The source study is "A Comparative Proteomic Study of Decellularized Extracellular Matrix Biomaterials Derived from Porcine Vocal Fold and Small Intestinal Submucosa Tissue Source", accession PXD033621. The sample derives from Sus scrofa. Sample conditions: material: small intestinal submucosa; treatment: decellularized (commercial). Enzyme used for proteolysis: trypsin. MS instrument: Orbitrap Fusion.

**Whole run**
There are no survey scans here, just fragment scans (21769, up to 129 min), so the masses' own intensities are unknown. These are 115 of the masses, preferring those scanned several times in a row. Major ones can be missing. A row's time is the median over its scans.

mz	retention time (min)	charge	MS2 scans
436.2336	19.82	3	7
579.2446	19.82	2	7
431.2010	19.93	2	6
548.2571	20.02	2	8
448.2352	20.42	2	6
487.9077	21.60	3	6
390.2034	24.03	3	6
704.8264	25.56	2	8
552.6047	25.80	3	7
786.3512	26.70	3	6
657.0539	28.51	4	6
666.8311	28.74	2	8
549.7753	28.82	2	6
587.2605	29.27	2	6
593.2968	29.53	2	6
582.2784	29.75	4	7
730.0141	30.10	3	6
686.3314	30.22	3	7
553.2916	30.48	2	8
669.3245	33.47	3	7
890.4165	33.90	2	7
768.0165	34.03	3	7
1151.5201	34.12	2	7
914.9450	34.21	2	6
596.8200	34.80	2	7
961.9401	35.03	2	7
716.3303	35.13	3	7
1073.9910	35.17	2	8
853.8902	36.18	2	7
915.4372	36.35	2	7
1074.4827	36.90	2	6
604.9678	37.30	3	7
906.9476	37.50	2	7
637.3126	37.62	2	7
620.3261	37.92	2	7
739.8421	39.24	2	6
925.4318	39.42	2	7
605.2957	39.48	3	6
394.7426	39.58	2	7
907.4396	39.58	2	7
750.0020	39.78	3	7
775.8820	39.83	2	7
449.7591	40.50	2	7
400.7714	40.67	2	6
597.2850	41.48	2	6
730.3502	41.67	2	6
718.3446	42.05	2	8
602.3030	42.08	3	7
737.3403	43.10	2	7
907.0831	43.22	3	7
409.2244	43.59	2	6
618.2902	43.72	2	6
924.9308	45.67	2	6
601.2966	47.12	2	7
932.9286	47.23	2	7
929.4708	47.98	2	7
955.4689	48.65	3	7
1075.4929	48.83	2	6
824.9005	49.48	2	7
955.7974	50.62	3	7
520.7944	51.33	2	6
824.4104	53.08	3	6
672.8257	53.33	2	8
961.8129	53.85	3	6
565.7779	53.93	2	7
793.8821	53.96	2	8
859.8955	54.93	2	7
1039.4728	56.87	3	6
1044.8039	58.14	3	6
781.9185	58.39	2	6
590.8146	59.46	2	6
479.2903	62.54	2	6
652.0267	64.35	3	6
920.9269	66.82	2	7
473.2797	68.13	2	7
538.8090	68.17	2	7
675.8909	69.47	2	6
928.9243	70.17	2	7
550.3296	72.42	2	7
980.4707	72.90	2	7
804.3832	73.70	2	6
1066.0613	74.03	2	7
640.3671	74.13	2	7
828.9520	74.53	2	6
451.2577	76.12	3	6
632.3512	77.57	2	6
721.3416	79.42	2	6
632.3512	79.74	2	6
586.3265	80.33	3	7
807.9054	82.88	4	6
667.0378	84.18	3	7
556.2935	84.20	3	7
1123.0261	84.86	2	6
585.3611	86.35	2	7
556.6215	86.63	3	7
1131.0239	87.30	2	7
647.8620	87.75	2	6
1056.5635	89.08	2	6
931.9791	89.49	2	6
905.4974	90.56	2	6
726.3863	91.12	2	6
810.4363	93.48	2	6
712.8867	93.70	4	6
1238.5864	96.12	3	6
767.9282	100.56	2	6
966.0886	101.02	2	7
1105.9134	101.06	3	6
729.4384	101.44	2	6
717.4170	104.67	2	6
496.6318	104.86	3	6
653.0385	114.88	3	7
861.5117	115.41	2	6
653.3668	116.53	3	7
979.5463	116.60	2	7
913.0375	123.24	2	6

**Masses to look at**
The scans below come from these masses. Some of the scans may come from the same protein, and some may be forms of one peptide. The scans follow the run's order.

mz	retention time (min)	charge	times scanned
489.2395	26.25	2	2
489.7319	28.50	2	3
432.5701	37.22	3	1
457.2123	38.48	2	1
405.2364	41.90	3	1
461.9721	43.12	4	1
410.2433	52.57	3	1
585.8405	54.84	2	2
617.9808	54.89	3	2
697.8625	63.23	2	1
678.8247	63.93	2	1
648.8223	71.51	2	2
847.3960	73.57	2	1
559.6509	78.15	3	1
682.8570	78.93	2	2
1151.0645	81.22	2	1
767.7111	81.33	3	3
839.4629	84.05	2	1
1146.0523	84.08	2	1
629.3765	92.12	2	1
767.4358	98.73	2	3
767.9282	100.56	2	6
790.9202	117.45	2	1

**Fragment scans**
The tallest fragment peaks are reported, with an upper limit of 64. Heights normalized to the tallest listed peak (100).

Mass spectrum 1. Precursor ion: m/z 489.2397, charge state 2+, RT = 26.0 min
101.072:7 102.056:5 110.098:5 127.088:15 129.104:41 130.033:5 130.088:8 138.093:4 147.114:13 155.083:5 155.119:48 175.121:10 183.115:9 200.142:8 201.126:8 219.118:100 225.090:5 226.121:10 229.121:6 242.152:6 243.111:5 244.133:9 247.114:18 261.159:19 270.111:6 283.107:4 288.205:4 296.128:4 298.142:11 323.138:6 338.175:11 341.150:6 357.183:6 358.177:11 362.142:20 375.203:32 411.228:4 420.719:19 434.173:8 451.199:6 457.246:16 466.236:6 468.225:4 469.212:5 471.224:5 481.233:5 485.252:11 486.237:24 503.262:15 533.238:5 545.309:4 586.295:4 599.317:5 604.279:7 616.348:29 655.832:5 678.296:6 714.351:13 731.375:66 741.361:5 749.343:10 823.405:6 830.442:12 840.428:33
Proposed sequence: M(ox)VDLQNNK [0.99]
Annotated peaks: 101.072 is Imm-Q, 129.104 is y1-H2O, 130.088 is y1-NH3, 147.114 is y1, 183.115 is b2-CH4SO, 201.126 is int. DL-CO, 219.118 is a2, 229.121 is int. DL, 242.152 is int. LQ, 243.111 is int. QN, 244.133 is y2-NH3, 247.114 is b2, 261.159 is y2, 298.142 is b3-CH4SO, 357.183 is y6-H2O²⁺, 358.177 is y3-NH3, 362.142 is b3, 375.203 is y3, 411.228 is b4-CH4SO, 457.246 is parent-CH4SO²⁺, 471.224 is int. DLQN, 485.252 is y4-H2O, 486.237 is y4-NH3, 503.262 is y4, 599.317 is y5-NH3, 616.348 is y5, 714.351 is y6-NH3, 731.375 is y6, 830.442 is y7

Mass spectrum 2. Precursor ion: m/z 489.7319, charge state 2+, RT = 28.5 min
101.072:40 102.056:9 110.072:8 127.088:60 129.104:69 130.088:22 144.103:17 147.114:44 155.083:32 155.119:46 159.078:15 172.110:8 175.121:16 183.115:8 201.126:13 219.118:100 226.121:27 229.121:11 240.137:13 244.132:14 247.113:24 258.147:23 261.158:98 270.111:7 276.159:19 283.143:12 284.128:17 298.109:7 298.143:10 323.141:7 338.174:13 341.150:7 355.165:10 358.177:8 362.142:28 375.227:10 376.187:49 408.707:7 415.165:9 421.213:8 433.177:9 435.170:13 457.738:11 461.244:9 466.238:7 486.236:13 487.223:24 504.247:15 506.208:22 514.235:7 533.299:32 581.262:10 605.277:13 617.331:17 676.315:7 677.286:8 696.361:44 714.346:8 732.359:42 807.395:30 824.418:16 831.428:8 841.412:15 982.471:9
Relative to scan 1, the neutral mass is about 0.98 Da heavier. Recurring here: that scan's b2, b3, y1 and y2. Shifted by that mass: that scan's y3 to 376.187, y4 to 504.247, y5 to 617.331, y6 to 732.359, y7 to 831.428.
Proposed sequence: M(ox)VDLQN(deam)NK [0.95]
Annotated peaks: 101.072 is Imm-Q, 129.104 is y1-H2O, 130.088 is y1-NH3, 147.114 is y1, 183.115 is b2-CH4SO, 219.118 is a2, 244.132 is y2-NH3, 247.113 is b2, 261.158 is y2, 298.143 is b3-CH4SO, 358.177 is y3-H2O, 362.142 is b3, 376.187 is y3, 457.738 is parent-CH4SO²⁺, 486.236 is y4-H2O, 487.223 is y4-NH3, 504.247 is y4, 617.331 is y5, 714.346 is y6-H2O, 732.359 is y6, 831.428 is y7

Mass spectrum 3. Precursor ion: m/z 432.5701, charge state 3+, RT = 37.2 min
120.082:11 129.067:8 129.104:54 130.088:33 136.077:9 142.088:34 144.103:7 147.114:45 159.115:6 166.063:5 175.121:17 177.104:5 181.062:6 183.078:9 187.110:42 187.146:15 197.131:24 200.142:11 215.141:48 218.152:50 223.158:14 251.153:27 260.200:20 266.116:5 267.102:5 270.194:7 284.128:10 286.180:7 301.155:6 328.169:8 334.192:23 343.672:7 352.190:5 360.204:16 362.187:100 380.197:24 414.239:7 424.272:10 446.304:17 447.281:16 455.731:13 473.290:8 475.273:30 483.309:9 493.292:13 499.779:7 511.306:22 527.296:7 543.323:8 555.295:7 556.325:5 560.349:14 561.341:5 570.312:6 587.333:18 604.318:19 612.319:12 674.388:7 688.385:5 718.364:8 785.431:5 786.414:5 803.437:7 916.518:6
Proposed sequence: EIHLENNK(cm)LK [0.75]
Annotated peaks: 129.104 is y1-H2O, 130.088 is y1-NH3, 147.114 is y1, 215.141 is a2, 260.200 is y2, 362.187 is b3-H2O, 380.197 is b3, 414.239 is int. NK(cm)L, 446.304 is y3, 475.273 is b4-H2O, 527.296 is y8²⁺, 543.323 is y4-NH3, 560.349 is y4, 604.318 is b5-H2O, 674.388 is y5, 718.364 is b6-H2O, 785.431 is y6-H2O, 786.414 is y6-NH3, 803.437 is y6, 916.518 is y7

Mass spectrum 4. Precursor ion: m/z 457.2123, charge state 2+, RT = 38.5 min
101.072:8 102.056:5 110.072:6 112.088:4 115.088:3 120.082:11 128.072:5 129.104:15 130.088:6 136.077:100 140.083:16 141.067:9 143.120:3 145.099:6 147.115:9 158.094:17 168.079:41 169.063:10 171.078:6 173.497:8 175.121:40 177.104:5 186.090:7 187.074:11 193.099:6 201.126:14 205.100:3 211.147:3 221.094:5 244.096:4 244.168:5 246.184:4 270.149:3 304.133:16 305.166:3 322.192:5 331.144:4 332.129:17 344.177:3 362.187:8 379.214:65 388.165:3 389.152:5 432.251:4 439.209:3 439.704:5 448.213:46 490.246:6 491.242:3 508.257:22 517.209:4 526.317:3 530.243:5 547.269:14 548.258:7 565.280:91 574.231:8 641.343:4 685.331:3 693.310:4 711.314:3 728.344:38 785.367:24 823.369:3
Proposed sequence: QGYGEGFR [0.99]
Annotated peaks: 101.072 is a1, 102.056 is Imm-E, 112.088 is Imm-R-NH3, 120.082 is Imm-F, 136.077 is Imm-Y, 158.094 is a2, 168.079 is b2-H2O, 169.063 is b2-NH3, 175.121 is y1, 177.104 is int. GF-CO, 186.090 is b2, 187.074 is int. GE, 193.099 is int. GY-CO, 205.100 is int. GF, 221.094 is int. GY, 244.096 is int. GEG, 305.166 is y2-NH3, 322.192 is y2, 331.144 is b3-H2O, 332.129 is b3-NH3, 362.187 is y3-NH3, 379.214 is y3, 388.165 is b4-H2O, 389.152 is b4-NH3, 448.213 is parent-H2O²⁺, 490.246 is y4-H2O, 508.257 is y4, 517.209 is b5-H2O, 547.269 is y5-H2O, 548.258 is y5-NH3, 565.280 is y5, 574.231 is b6-H2O, 711.314 is y6-NH3, 728.344 is y6, 785.367 is y7

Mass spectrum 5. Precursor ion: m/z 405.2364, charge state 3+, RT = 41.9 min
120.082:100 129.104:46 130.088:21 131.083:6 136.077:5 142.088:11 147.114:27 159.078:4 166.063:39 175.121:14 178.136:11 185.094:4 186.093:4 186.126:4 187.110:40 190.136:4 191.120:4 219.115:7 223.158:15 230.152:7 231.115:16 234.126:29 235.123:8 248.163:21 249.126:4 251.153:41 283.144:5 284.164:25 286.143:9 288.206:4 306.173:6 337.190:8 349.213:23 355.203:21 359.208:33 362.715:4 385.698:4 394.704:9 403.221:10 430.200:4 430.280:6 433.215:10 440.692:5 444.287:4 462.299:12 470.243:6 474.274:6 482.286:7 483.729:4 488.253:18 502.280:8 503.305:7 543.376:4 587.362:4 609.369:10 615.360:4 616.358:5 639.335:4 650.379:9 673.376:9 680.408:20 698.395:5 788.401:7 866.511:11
Proposed sequence: IHPK(cm)AFLTTK [0.75]
Annotated peaks: 120.082 is Imm-F, 129.104 is y1-H2O, 130.088 is y1-NH3, 147.114 is y1, 223.158 is a2, 230.152 is y2-H2O, 248.163 is y2, 251.153 is b2, 349.213 is y3, 355.203 is int. PK(cm)A, 444.287 is y4-H2O, 462.299 is y4, 482.286 is y8²⁺, 609.369 is y5, 615.360 is int. PK(cm)AFL, 680.408 is y6, 866.511 is y7

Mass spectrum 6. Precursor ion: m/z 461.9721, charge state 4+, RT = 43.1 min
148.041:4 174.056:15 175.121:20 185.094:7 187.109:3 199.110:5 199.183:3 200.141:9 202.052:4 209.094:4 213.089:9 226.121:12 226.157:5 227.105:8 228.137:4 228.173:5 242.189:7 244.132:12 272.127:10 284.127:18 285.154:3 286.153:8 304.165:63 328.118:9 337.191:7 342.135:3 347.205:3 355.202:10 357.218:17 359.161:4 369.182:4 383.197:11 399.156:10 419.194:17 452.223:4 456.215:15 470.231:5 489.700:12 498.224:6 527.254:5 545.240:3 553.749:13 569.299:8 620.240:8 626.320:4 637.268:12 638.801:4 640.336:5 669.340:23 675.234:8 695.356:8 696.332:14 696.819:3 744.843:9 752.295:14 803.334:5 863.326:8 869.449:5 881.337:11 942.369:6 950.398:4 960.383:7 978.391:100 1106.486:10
Proposed sequence: IKDPDAVKPEDW(diox)DER [0.90]
Annotated peaks: 175.121 is y1, 185.094 is int. DP-CO, 199.110 is int. PE-CO, 209.094 is int. PE-H2O, 213.089 is int. DP, 226.157 is int. KP, 227.105 is int. PE, 228.173 is int. VK, 242.189 is b2, 244.132 is int. KD, 284.127 is int. PDA, 285.154 is b5²⁺, 286.153 is y2-H2O, 304.165 is y2, 328.118 is int. DPD, 337.191 is int. KPE-H2O, 342.135 is int. PED, 355.202 is int. KPE, 357.218 is b3, 383.197 is int. PDAV, 399.156 is int. DPDA, 419.194 is y3, 456.215 is int. KDPD, 470.231 is int. KPED, 489.700 is y7²⁺, 553.749 is y8²⁺, 569.299 is b5, 620.240 is y4-NH3, 637.268 is y4, 638.801 is y10²⁺, 640.336 is b6, 675.234 is int. PEDW(diox)D, 744.843 is y12²⁺, 752.295 is y5, 863.326 is y6-H2O, 881.337 is y6, 960.383 is y7-H2O, 978.391 is y7, 1106.486 is y8

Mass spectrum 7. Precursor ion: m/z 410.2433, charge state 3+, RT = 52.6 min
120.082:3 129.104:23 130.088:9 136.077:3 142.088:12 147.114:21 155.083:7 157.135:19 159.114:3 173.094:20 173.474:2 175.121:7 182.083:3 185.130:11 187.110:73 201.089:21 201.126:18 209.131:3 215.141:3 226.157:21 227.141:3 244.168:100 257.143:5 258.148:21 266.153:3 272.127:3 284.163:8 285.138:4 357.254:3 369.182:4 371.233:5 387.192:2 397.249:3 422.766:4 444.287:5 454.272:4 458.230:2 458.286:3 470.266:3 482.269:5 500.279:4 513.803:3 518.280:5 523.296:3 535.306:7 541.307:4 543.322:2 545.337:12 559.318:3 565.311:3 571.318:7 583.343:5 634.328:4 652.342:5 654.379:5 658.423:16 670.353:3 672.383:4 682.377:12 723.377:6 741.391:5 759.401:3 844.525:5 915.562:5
Proposed sequence: IAEAK(cm)LTSIPK [0.75]
Annotated peaks: 129.104 is y1-H2O, 130.088 is y1-NH3, 147.114 is y1, 157.135 is a2, 185.130 is b2, 226.157 is y2-H2O, 227.141 is y2-NH3, 244.168 is y2, 272.127 is int. AEA, 357.254 is y3, 369.182 is int. EAK(cm)-H2O, 371.233 is int. AK(cm)L, 387.192 is int. EAK(cm), 422.766 is y7²⁺, 444.287 is y4, 458.230 is int. AEAK(cm), 458.286 is y8²⁺, 500.279 is int. EAK(cm)L, 513.803 is y9-H2O²⁺, 543.322 is a5, 545.337 is y5, 571.318 is b5, 658.423 is y6, 844.525 is y7, 915.562 is y8

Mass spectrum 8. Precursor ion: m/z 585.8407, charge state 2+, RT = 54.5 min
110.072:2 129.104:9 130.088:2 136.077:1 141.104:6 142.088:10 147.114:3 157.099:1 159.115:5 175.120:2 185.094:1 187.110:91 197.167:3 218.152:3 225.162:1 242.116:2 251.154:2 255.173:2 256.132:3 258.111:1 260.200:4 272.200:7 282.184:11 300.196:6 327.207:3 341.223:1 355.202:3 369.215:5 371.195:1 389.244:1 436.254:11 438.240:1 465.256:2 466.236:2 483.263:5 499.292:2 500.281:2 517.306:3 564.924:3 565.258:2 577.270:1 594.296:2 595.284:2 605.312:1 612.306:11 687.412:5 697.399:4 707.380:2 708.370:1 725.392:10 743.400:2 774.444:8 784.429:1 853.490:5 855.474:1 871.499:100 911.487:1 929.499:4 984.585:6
Proposed sequence: K(cm)IPSGLQELK [0.75]
Annotated peaks: 129.104 is y1-H2O, 130.088 is y1-NH3, 147.114 is y1, 157.099 is int. PS-CO, 159.115 is a1, 185.094 is int. PS, 242.116 is int. PSG, 258.111 is int. QE, 260.200 is y2, 272.200 is a2, 282.184 is b2-H2O, 300.196 is b2, 355.202 is int. IPSG, 371.195 is int. LQE, 389.244 is y3, 436.254 is y8²⁺, 483.263 is int. PSGLQ, 499.292 is y4-H2O, 500.281 is y4-NH3, 517.306 is y4, 612.306 is int. PSGLQE, 687.412 is y6, 774.444 is y7, 853.490 is y8-H2O, 871.499 is y8, 911.487 is b8, 984.585 is y9

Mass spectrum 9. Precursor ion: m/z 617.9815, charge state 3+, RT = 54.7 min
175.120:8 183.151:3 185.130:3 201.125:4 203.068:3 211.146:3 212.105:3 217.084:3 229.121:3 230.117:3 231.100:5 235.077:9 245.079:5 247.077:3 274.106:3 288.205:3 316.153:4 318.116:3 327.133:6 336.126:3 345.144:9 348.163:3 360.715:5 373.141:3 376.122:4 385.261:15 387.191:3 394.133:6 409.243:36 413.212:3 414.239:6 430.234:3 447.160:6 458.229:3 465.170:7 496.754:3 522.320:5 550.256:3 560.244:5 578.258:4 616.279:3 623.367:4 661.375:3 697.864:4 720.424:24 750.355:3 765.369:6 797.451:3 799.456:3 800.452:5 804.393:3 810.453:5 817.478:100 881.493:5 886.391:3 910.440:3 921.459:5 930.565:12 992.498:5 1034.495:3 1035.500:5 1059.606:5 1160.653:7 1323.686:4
Proposed sequence: AASDIAM(diox)TELPPTHPIR [0.90]
Annotated peaks: 175.120 is y1, 183.151 is int. LP-CO, 185.130 is int. IA, 201.125 is int. DI-CO, 203.068 is int. SD, 211.146 is int. LP, 212.105 is b3-H2O, 229.121 is int. DI, 230.117 is b3, 231.100 is int. TE, 235.077 is int. AM(diox), 274.106 is int. ASD, 288.205 is y2, 316.153 is int. SDI, 318.116 is int. AM(diox)T-H2O, 327.133 is b4-H2O, 336.126 is int. AM(diox)T, 345.144 is b4, 348.163 is int. IAM(diox), 360.715 is y6²⁺, 376.122 is int. M(diox)TE-H2O, 385.261 is y3, 387.191 is int. ASDI, 394.133 is int. M(diox)TE, 409.243 is y7²⁺, 430.234 is a5, 458.229 is b5, 465.170 is int. AM(diox)TE, 522.320 is y4, 623.367 is y5, 697.864 is y12²⁺, 720.424 is y6, 800.452 is y7-NH3, 817.478 is y7, 930.565 is y8, 1059.606 is y9, 1160.653 is y10, 1323.686 is y11

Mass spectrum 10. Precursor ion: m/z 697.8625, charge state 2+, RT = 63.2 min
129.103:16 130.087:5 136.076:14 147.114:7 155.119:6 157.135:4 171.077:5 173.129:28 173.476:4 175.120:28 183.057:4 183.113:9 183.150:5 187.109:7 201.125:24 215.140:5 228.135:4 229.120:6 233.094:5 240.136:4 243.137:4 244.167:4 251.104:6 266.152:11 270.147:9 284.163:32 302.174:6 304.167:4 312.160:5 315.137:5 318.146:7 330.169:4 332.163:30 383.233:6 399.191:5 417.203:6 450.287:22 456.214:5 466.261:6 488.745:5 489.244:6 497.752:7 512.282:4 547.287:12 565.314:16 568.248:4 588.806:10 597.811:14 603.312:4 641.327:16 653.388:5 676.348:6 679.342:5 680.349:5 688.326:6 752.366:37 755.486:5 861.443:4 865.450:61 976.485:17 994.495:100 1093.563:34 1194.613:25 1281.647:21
Proposed sequence: none found

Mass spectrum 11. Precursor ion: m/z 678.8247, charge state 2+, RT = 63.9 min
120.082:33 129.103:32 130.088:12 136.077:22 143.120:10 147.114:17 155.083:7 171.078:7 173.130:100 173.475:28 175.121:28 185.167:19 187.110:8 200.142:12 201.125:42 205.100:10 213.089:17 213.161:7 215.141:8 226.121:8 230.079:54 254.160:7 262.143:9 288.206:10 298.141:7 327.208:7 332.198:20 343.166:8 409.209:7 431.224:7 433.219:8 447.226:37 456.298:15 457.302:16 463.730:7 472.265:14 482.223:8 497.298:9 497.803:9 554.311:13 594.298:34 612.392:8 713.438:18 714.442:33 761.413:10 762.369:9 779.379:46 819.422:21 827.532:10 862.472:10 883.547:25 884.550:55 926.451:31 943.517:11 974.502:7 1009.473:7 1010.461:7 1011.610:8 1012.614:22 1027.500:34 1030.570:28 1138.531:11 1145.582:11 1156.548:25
Proposed sequence: SIETFGQFN(deam)GQK [0.99]
Annotated peaks: 120.082 is Imm-F, 129.103 is y1-H2O, 130.088 is y1-NH3, 147.114 is y1, 173.130 is a2, 201.125 is b2, 332.198 is y3, 431.224 is b4, 447.226 is y4, 463.730 is y8²⁺, 594.298 is y5, 779.379 is y7, 926.451 is y8, 1027.500 is y9, 1138.531 is y10-H2O, 1156.548 is y10

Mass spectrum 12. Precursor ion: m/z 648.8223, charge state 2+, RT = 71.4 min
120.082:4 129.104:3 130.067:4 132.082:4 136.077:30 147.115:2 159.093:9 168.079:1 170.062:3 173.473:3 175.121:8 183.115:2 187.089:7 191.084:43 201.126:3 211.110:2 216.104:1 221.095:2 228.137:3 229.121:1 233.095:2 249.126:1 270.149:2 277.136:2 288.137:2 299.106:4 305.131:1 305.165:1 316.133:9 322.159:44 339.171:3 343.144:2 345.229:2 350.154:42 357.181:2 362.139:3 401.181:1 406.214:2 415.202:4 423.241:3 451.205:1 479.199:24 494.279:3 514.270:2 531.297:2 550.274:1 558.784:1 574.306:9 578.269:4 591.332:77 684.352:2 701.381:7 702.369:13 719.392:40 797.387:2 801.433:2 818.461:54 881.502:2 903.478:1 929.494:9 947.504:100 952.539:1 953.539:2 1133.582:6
Proposed sequence: YWEVQPATFR [0.99]
Annotated peaks: 120.082 is Imm-F, 136.077 is Imm-Y, 159.093 is Imm-W, 175.121 is y1, 201.126 is int. EV-CO, 211.110 is int. EV-H2O, 228.137 is int. VQ, 229.121 is int. EV, 249.126 is int. TF, 270.149 is int. PAT, 288.137 is int. WE-CO, 305.165 is y2-NH3, 316.133 is int. WE, 322.159 is a2, 339.171 is int. EVQ-H2O, 350.154 is b2, 357.181 is int. EVQ, 406.214 is y3-NH3, 415.202 is int. WEV, 423.241 is y3, 451.205 is a3, 479.199 is b3, 494.279 is y4, 550.274 is a4, 558.784 is y9-NH3²⁺, 574.306 is y5-NH3, 578.269 is b4, 591.332 is y5, 701.381 is y6-H2O, 702.369 is y6-NH3, 719.392 is y6, 801.433 is y7-NH3, 818.461 is y7, 929.494 is y8-H2O, 947.504 is y8, 1133.582 is y9

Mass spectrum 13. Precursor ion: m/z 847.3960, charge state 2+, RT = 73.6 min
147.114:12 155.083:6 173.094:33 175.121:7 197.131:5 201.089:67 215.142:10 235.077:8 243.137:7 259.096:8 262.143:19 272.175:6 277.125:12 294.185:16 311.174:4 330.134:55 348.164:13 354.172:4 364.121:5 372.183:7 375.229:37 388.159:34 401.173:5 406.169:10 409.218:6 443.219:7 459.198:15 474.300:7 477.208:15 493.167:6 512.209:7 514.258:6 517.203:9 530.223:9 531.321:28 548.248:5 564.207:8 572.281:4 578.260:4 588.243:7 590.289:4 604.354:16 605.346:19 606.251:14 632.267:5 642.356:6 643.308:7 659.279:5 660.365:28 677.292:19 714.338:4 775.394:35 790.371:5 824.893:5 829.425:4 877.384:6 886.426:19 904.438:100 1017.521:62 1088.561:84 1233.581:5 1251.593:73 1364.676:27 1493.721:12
Proposed sequence: AEELM(diox)AIEDEGVLDK [0.90]
Annotated peaks: 147.114 is y1, 173.094 is a2, 201.089 is b2, 215.142 is int. EL-CO, 235.077 is int. M(diox)A, 243.137 is int. EL, 259.096 is int. EE, 262.143 is y2, 277.125 is int. LM(diox), 330.134 is b3, 348.164 is int. LM(diox)A, 354.172 is int. EEL-H2O, 372.183 is int. EEL, 375.229 is y3, 388.159 is int. ELM(diox)-H2O, 401.173 is int. DEGV, 406.169 is int. ELM(diox), 443.219 is b4, 474.300 is y4, 477.208 is int. ELM(diox)A, 531.321 is y5, 578.260 is a5, 588.243 is b5-H2O, 606.251 is b5, 642.356 is y6-H2O, 659.279 is b6-H2O, 660.365 is y6, 677.292 is b6, 775.394 is y7, 790.371 is b7, 886.426 is y8-H2O, 904.438 is y8, 1017.521 is y9, 1088.561 is y10, 1233.581 is y11-H2O, 1251.593 is y11, 1364.676 is y12, 1493.721 is y13

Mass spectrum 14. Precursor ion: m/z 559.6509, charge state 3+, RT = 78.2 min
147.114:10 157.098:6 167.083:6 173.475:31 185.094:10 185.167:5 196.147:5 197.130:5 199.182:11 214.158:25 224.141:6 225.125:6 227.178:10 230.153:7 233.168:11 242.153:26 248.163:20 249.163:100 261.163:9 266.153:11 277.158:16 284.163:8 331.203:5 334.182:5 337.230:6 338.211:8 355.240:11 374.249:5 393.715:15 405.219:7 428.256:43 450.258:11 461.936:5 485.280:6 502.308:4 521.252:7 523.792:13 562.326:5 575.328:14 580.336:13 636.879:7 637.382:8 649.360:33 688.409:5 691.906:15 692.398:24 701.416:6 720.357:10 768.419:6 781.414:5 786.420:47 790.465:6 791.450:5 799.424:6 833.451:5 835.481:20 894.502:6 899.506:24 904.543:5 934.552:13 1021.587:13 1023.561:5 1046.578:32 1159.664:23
Proposed sequence: YLQIIFLHSNSITK [0.99]
Annotated peaks: 147.114 is y1, 199.182 is int. II-CO, 214.158 is int. LQ-CO, 227.178 is int. II, 230.153 is y2-H2O, 233.168 is int. IF-CO, 242.153 is int. LQ, 248.163 is y2, 249.163 is a2, 261.163 is int. IF, 277.158 is b2, 355.240 is int. LQI, 374.249 is int. IIF, 393.715 is y7²⁺, 405.219 is b3, 450.258 is y8²⁺, 502.308 is int. QIIF, 523.792 is y9²⁺, 562.326 is y5, 580.336 is y10²⁺, 636.879 is y11²⁺, 637.382 is y11²⁺ isotope, 649.360 is y6, 691.906 is y12-H2O²⁺, 692.398 is y12-NH3²⁺, 768.419 is y7-H2O, 786.420 is y7, 899.506 is y8, 1046.578 is y9, 1159.664 is y10

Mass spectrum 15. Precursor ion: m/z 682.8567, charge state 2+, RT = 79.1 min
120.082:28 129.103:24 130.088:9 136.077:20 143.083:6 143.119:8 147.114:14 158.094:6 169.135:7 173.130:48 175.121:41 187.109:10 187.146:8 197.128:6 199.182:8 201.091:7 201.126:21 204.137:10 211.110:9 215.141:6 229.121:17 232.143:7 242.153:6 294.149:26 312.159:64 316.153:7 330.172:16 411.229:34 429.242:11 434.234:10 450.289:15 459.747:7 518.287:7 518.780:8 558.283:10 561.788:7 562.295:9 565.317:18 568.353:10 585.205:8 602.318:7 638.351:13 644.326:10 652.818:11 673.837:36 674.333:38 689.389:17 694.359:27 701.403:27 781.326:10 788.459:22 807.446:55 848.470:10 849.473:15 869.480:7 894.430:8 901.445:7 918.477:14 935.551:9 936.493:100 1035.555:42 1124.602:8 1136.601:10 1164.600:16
Proposed sequence: (fo)-ISTVELEDFKR [0.80]; alternatively IS(fo)TVELEDFKR [0.05]
Localization is not certain.
Annotated peaks (top candidate): 120.082 is Imm-F, 158.094 is y1-NH3, 175.121 is y1, 201.126 is a2, 211.110 is b2-H2O, 229.121 is b2, 312.159 is b3-H2O, 330.172 is b3, 411.229 is b4-H2O, 429.242 is b4, 450.289 is y3, 459.747 is y7-H2O²⁺, 518.287 is y8²⁺, 558.283 is b5, 565.317 is y4, 694.359 is y5, 807.446 is y6, 918.477 is y7-H2O, 936.493 is y7, 1035.555 is y8, 1136.601 is y9

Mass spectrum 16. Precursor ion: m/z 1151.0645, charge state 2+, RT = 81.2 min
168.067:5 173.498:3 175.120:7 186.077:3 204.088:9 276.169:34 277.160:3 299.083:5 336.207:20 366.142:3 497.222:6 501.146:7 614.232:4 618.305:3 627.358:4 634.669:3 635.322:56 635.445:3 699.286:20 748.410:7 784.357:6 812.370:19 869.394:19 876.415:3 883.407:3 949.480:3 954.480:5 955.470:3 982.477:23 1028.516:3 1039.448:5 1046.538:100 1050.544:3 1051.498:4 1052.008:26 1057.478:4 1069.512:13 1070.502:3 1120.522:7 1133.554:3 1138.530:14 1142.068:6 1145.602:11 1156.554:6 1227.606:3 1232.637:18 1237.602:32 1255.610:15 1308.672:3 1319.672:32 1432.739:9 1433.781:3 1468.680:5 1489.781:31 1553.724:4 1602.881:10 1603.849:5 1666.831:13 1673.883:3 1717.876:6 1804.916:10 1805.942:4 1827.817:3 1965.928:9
Proposed sequence: VVHC(cm)SDLGLSSVPSNIPFDTR [0.99]
Annotated peaks: 175.120 is y1, 276.169 is y2, 299.083 is int. HC(cm), 336.207 is b3, 497.222 is b4, 501.146 is int. HC(cm)SD, 618.305 is y5-NH3, 635.322 is y5, 699.286 is b6, 748.410 is y6, 812.370 is b7, 869.394 is b8, 949.480 is y8, 954.480 is a9, 982.477 is b9, 1028.516 is y9-H2O, 1046.538 is y9, 1051.498 is b10-H2O, 1052.008 is y19²⁺, 1069.512 is b10, 1138.530 is b11-H2O, 1142.068 is parent-H2O²⁺, 1145.602 is y10, 1156.554 is b11, 1232.637 is y11, 1237.602 is b12-H2O, 1255.610 is b12, 1319.672 is y12, 1432.739 is y13, 1489.781 is y14, 1553.724 is b15, 1602.881 is y15, 1666.831 is b16, 1717.876 is y16, 1804.916 is y17, 1965.928 is y18

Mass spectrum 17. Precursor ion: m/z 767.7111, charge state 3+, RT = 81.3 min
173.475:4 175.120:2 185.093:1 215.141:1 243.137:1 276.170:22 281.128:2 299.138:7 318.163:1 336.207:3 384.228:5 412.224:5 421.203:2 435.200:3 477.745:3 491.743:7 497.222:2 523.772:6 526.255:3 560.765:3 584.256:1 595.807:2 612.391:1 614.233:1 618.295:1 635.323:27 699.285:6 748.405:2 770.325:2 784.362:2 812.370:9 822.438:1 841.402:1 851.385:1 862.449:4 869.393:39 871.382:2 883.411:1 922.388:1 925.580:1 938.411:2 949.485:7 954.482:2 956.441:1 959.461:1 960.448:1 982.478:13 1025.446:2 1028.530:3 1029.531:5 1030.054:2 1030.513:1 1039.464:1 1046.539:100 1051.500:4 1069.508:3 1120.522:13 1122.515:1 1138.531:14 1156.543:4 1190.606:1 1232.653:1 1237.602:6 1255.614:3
Same neutral mass as scan 16, at another charge and at about the same time. Recurring here: scan 16's b11, b12, y1, y2, y5, y6, y8 and y9.
Proposed sequence: VVHC(cm)SDLGLSSVPSNIPFDTR [0.99]
Annotated peaks: 175.120 is y1, 185.093 is int. PS, 276.170 is y2, 281.128 is int. PSN-H2O, 299.138 is int. PSN, 318.163 is y5²⁺, 336.207 is b3, 412.224 is int. PSNI, 435.200 is b8²⁺, 491.743 is b9²⁺, 497.222 is b4, 523.772 is y9²⁺, 526.255 is b10-H2O²⁺, 584.256 is b5, 618.295 is y5-NH3, 635.323 is y5, 699.285 is b6, 748.405 is y6, 812.370 is b7, 841.402 is a8, 851.385 is b8-H2O, 862.449 is y7, 869.393 is b8, 949.485 is y8, 954.482 is a9, 982.478 is b9, 1028.530 is y9-H2O, 1046.539 is y9, 1051.500 is b10-H2O, 1069.508 is b10, 1138.531 is b11-H2O, 1156.543 is b11, 1237.602 is b12-H2O, 1255.614 is b12

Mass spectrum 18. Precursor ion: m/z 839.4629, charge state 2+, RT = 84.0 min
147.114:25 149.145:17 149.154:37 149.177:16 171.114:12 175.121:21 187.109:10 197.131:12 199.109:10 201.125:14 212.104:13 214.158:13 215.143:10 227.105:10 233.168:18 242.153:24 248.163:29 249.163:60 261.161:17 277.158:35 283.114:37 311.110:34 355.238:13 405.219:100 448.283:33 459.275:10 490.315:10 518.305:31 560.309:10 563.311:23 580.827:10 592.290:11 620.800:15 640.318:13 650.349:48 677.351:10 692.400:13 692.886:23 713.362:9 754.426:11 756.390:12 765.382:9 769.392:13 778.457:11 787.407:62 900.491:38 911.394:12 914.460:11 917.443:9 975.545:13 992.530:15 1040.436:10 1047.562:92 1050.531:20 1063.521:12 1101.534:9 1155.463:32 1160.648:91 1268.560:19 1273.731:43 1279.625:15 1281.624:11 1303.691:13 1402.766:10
Relative to scan 14, this peptide measures about 0.98 Da heavier. Recurring here: that scan's b2, b3, y1 and y2. Shifted by that mass: scan 14's y5 to 563.311, y6 to 650.349, y7 to 787.407, y8 to 900.491, y9 to 1047.562.
Proposed sequence: YLQIIFLHSN(deam)SITK [0.99]
Annotated peaks: 147.114 is y1, 197.131 is int. IT-H2O, 201.125 is int. SI, 214.158 is int. LQ-CO, 215.143 is int. IT, 233.168 is int. IF-CO, 242.153 is int. LQ, 248.163 is y2, 249.163 is a2, 261.161 is int. IF, 277.158 is b2, 355.238 is int. LQI, 405.219 is b3, 448.283 is y4, 518.305 is b4, 563.311 is y5, 580.827 is y10²⁺, 650.349 is y6, 692.400 is y12-H2O²⁺, 692.886 is y12-NH3²⁺, 769.392 is y7-H2O, 778.457 is b6, 787.407 is y7, 900.491 is y8, 1047.562 is y9, 1160.648 is y10, 1273.731 is y11

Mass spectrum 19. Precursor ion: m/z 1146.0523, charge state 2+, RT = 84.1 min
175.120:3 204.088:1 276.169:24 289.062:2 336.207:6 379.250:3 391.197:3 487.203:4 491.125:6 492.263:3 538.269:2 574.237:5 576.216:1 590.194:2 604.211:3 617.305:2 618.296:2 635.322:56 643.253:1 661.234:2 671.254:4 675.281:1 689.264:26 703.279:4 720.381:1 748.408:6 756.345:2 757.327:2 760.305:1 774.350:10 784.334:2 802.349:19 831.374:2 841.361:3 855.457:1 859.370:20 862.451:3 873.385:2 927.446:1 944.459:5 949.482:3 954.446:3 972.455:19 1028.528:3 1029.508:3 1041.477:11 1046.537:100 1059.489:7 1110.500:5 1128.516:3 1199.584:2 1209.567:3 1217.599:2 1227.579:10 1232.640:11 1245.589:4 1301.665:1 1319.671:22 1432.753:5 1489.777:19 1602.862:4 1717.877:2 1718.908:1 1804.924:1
Against scan 17, the neutral mass is about 10.02 Da lighter. The peaks in common include scan 17's b3, y1, y2, y5, y6, y7, y8 and y9. Shifted by that mass: scan 17's b4 to 487.203, b5 to 574.237, b6 to 689.264, b7 to 802.349, b8 to 859.370.
Proposed sequence: VVHC(triox)SDLGLSSVPSNIPFDTR [0.90]
Annotated peaks: 175.120 is y1, 276.169 is y2, 289.062 is int. HC(triox), 336.207 is b3, 391.197 is y3, 487.203 is b4, 491.125 is int. HC(triox)SD, 538.269 is y4, 574.237 is b5, 617.305 is y5-H2O, 618.296 is y5-NH3, 635.322 is y5, 671.254 is b6-H2O, 689.264 is b6, 748.408 is y6, 774.350 is a7, 784.334 is b7-H2O, 802.349 is b7, 831.374 is a8, 841.361 is b8-H2O, 859.370 is b8, 862.451 is y7, 944.459 is a9, 949.482 is y8, 954.446 is b9-H2O, 972.455 is b9, 1028.528 is y9-H2O, 1029.508 is y9-NH3, 1041.477 is b10-H2O, 1046.537 is y9, 1059.489 is b10, 1128.516 is b11-H2O, 1217.599 is a12, 1227.579 is b12-H2O, 1232.640 is y11, 1245.589 is b12, 1301.665 is y12-H2O, 1319.671 is y12, 1432.753 is y13, 1489.777 is y14, 1602.862 is y15, 1717.877 is y16, 1804.924 is y17

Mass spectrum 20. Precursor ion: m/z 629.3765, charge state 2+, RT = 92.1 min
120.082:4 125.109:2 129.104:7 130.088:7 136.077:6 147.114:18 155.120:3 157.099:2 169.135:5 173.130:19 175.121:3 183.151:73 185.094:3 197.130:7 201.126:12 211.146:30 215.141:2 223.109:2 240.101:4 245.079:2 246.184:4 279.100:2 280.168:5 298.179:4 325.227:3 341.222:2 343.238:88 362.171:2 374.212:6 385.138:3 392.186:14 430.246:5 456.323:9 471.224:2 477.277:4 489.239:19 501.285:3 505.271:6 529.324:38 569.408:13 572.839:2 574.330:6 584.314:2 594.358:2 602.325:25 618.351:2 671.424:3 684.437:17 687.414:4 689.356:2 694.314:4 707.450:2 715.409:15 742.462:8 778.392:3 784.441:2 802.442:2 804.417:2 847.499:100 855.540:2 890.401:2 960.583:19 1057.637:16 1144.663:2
Proposed sequence: LSPIYDLIPVK [0.99]
Annotated peaks: 129.104 is y1-H2O, 130.088 is y1-NH3, 136.077 is Imm-Y, 147.114 is y1, 157.099 is int. SP-CO, 169.135 is int. PV-CO, 173.130 is a2, 183.151 is int. PI-CO, 185.094 is int. SP, 197.130 is int. PV, 201.126 is b2, 211.146 is int. PI, 246.184 is y2, 279.100 is int. YD, 280.168 is b3-H2O, 298.179 is b3, 325.227 is y3-H2O, 343.238 is y3, 374.212 is int. PIY, 392.186 is int. IYD, 456.323 is y4, 489.239 is int. PIYD, 505.271 is int. IYDL, 529.324 is y9²⁺, 569.408 is y5, 572.839 is y10²⁺, 574.330 is b5, 602.325 is int. PIYDL, 684.437 is y6, 689.356 is b6, 715.409 is int. PIYDLI, 802.442 is b7, 847.499 is y7, 960.583 is y8, 1057.637 is y9, 1144.663 is y10

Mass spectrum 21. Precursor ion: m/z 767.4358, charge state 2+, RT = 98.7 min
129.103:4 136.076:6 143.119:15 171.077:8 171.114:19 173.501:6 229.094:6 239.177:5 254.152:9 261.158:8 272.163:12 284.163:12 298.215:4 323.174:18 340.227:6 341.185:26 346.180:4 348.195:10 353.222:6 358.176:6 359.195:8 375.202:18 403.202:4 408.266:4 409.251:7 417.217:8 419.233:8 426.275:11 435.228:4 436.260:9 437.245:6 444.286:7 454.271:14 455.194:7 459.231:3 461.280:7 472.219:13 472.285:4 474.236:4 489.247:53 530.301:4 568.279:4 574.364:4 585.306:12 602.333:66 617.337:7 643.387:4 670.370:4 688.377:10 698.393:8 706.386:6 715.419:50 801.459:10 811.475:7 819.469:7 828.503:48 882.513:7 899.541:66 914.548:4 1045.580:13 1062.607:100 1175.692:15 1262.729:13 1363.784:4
Proposed sequence: GLTSLYALILNNNK [0.99]
Annotated peaks: 129.103 is y1-H2O, 136.076 is Imm-Y, 143.119 is a2, 171.114 is b2, 229.094 is int. NN, 254.152 is b3-H2O, 261.158 is y2, 272.163 is b3, 298.215 is int. ALI, 341.185 is b4-H2O, 348.195 is int. LYA, 358.176 is y3-NH3, 359.195 is b4, 375.202 is y3, 435.228 is int. SLYA, 444.286 is a5, 454.271 is b5-H2O, 461.280 is int. LYAL, 472.219 is y4-NH3, 472.285 is b5, 489.247 is y4, 585.306 is y5-NH3, 602.333 is y5, 617.337 is b6-H2O, 688.377 is b7-H2O, 698.393 is y6-NH3, 706.386 is b7, 715.419 is y6, 801.459 is b8-H2O, 811.475 is y7-NH3, 819.469 is b8, 828.503 is y7, 882.513 is y8-NH3, 899.541 is y8, 914.548 is b9-H2O, 1045.580 is y9-NH3, 1062.607 is y9, 1175.692 is y10, 1262.729 is y11, 1363.784 is y12

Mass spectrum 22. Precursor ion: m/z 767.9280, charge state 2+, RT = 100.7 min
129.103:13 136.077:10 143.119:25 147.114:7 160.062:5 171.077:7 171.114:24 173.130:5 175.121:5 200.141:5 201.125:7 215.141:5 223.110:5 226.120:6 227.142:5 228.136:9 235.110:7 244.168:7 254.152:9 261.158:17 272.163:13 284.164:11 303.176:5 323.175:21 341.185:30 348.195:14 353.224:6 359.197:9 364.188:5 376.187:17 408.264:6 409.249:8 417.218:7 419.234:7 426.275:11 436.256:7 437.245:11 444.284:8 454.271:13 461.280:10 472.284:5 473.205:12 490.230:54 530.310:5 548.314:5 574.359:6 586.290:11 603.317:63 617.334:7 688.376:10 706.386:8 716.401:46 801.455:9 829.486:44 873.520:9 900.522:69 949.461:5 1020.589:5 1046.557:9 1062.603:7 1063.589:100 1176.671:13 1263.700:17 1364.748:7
Relative to scan 21, the neutral mass is about 0.98 Da heavier. The peaks in common include that scan's b2, b3, b4, b5, b7 and y2. Shifted by that mass: scan 21's y3 to 376.187, y4 to 490.230, y5 to 603.317, y6 to 716.401, y7 to 829.486.
Proposed sequence: GLTSLYALILNN(deam)NK [0.95]; alternatively GLTSLYALILNNN(deam)K [0.05]
Localization is not certain.
Annotated peaks (top candidate): 129.103 is y1-H2O, 136.077 is Imm-Y, 143.119 is a2, 147.114 is y1, 171.114 is b2, 173.130 is int. SL-CO, 200.141 is int. LN-CO, 201.125 is int. SL, 215.141 is int. LT, 228.136 is int. LN, 235.110 is int. YA, 244.168 is a3, 254.152 is b3-H2O, 261.158 is y2, 272.163 is b3, 341.185 is b4-H2O, 348.195 is int. LYA, 359.197 is b4, 364.188 is int. SLY, 376.187 is y3, 444.284 is a5, 454.271 is b5-H2O, 461.280 is int. LYAL, 472.284 is b5, 473.205 is y4-NH3, 490.230 is y4, 586.290 is y5-NH3, 603.317 is y5, 617.334 is b6-H2O, 688.376 is b7-H2O, 706.386 is b7, 716.401 is y6, 801.455 is b8-H2O, 829.486 is y7, 900.522 is y8, 1046.557 is y9-NH3, 1063.589 is y9, 1176.671 is y10, 1263.700 is y11, 1364.748 is y12

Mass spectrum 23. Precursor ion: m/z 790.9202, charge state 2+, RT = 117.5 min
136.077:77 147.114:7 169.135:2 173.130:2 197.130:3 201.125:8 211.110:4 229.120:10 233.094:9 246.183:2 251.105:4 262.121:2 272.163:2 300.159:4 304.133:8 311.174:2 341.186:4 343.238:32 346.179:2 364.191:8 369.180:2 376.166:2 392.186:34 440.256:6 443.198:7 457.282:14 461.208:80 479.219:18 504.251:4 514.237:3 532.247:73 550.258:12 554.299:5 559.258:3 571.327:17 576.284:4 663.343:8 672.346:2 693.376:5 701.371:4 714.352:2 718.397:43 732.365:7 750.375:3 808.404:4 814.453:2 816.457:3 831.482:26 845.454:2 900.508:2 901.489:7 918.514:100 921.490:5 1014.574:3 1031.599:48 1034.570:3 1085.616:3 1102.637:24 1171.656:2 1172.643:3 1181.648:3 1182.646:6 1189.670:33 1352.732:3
Proposed sequence: (fo)-SLYSAISLFNNPVK [0.90]
Annotated peaks: 136.077 is Imm-Y, 147.114 is y1, 169.135 is int. PV-CO, 197.130 is int. PV, 201.125 is a2, 211.110 is b2-H2O, 229.120 is b2, 233.094 is int. YS-H2O, 246.183 is y2, 251.105 is int. YS, 262.121 is int. FN, 272.163 is int. SAI, 311.174 is int. NPV, 343.238 is y3, 364.191 is a3, 376.166 is int. FNN, 392.186 is b3, 440.256 is y4-NH3, 457.282 is y4, 461.208 is b4-H2O, 479.219 is b4, 532.247 is b5-H2O, 550.258 is b5, 554.299 is y5-NH3, 571.327 is y5, 663.343 is b6, 701.371 is y6-NH3, 718.397 is y6, 732.365 is b7-H2O, 750.375 is b7, 814.453 is y7-NH3, 831.482 is y7, 845.454 is b8-H2O, 900.508 is y8-H2O, 901.489 is y8-NH3, 918.514 is y8, 1014.574 is y9-NH3, 1031.599 is y9, 1085.616 is y10-NH3, 1102.637 is y10, 1171.656 is y11-H2O, 1172.643 is y11-NH3, 1189.670 is y11, 1352.732 is y12

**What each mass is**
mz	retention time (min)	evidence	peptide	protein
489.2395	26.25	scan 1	M(ox)VDLQNNK	ASPN
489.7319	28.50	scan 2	M(ox)VDLQN(deam)NK	ASPN
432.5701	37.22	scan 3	EIHLENNK(cm)LK (uncertain)	ASPN, if the peptide is right
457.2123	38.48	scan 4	QGYGEGFR	SAR1A (or a close relative)
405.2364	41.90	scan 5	IHPK(cm)AFLTTK (uncertain)	ASPN, if the peptide is right
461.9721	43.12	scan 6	IKDPDAVKPEDW(diox)DER	CALR
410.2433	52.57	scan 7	IAEAK(cm)LTSIPK (uncertain)	ASPN, if the peptide is right
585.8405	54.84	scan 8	K(cm)IPSGLQELK (uncertain)	ASPN, if the peptide is right
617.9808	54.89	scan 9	AASDIAM(diox)TELPPTHPIR	YWHAE
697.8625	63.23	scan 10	no label	-
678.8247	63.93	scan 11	SIETFGQFN(deam)GQK	Complement component C9 (A0A8D1TYD7)
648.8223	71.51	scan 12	YWEVQPATFR	ASPN
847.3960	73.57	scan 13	AEELM(diox)AIEDEGVLDK	Smoothelin (A0A8D0QDF3)
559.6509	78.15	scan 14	YLQIIFLHSNSITK	ASPN
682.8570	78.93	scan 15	(fo)-ISTVELEDFKR (site uncertain)	ASPN
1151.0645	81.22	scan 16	VVHC(cm)SDLGLSSVPSNIPFDTR	ASPN
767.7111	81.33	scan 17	VVHC(cm)SDLGLSSVPSNIPFDTR	ASPN
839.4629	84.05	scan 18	YLQIIFLHSN(deam)SITK	ASPN
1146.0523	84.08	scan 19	VVHC(triox)SDLGLSSVPSNIPFDTR	ASPN
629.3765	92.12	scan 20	LSPIYDLIPVK	Complement component C9 (A0A8D1TYD7)
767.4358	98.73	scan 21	GLTSLYALILNNNK	ASPN
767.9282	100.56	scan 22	GLTSLYALILNN(deam)NK (site uncertain)	ASPN
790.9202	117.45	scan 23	(fo)-SLYSAISLFNNPVK	ASPN

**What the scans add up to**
- Scans 1, 2, 12, 14, 15, 16, 17, 18, 19, 21, 22 and 23: 7 peptides of Asporin (ASPN, A0A8D1VZA0). These scans cover residues 75-103, 114-127, 243-253, 303-316 and 332-355 of its 370 residues. Scans 3, 5, 7 and 8 may belong here too.
- Scans 11 and 20: 2 peptides of Complement component C9 (C9, A0A8D1TYD7). These scans cover residues 66-77 and 477-487 of its 605 residues.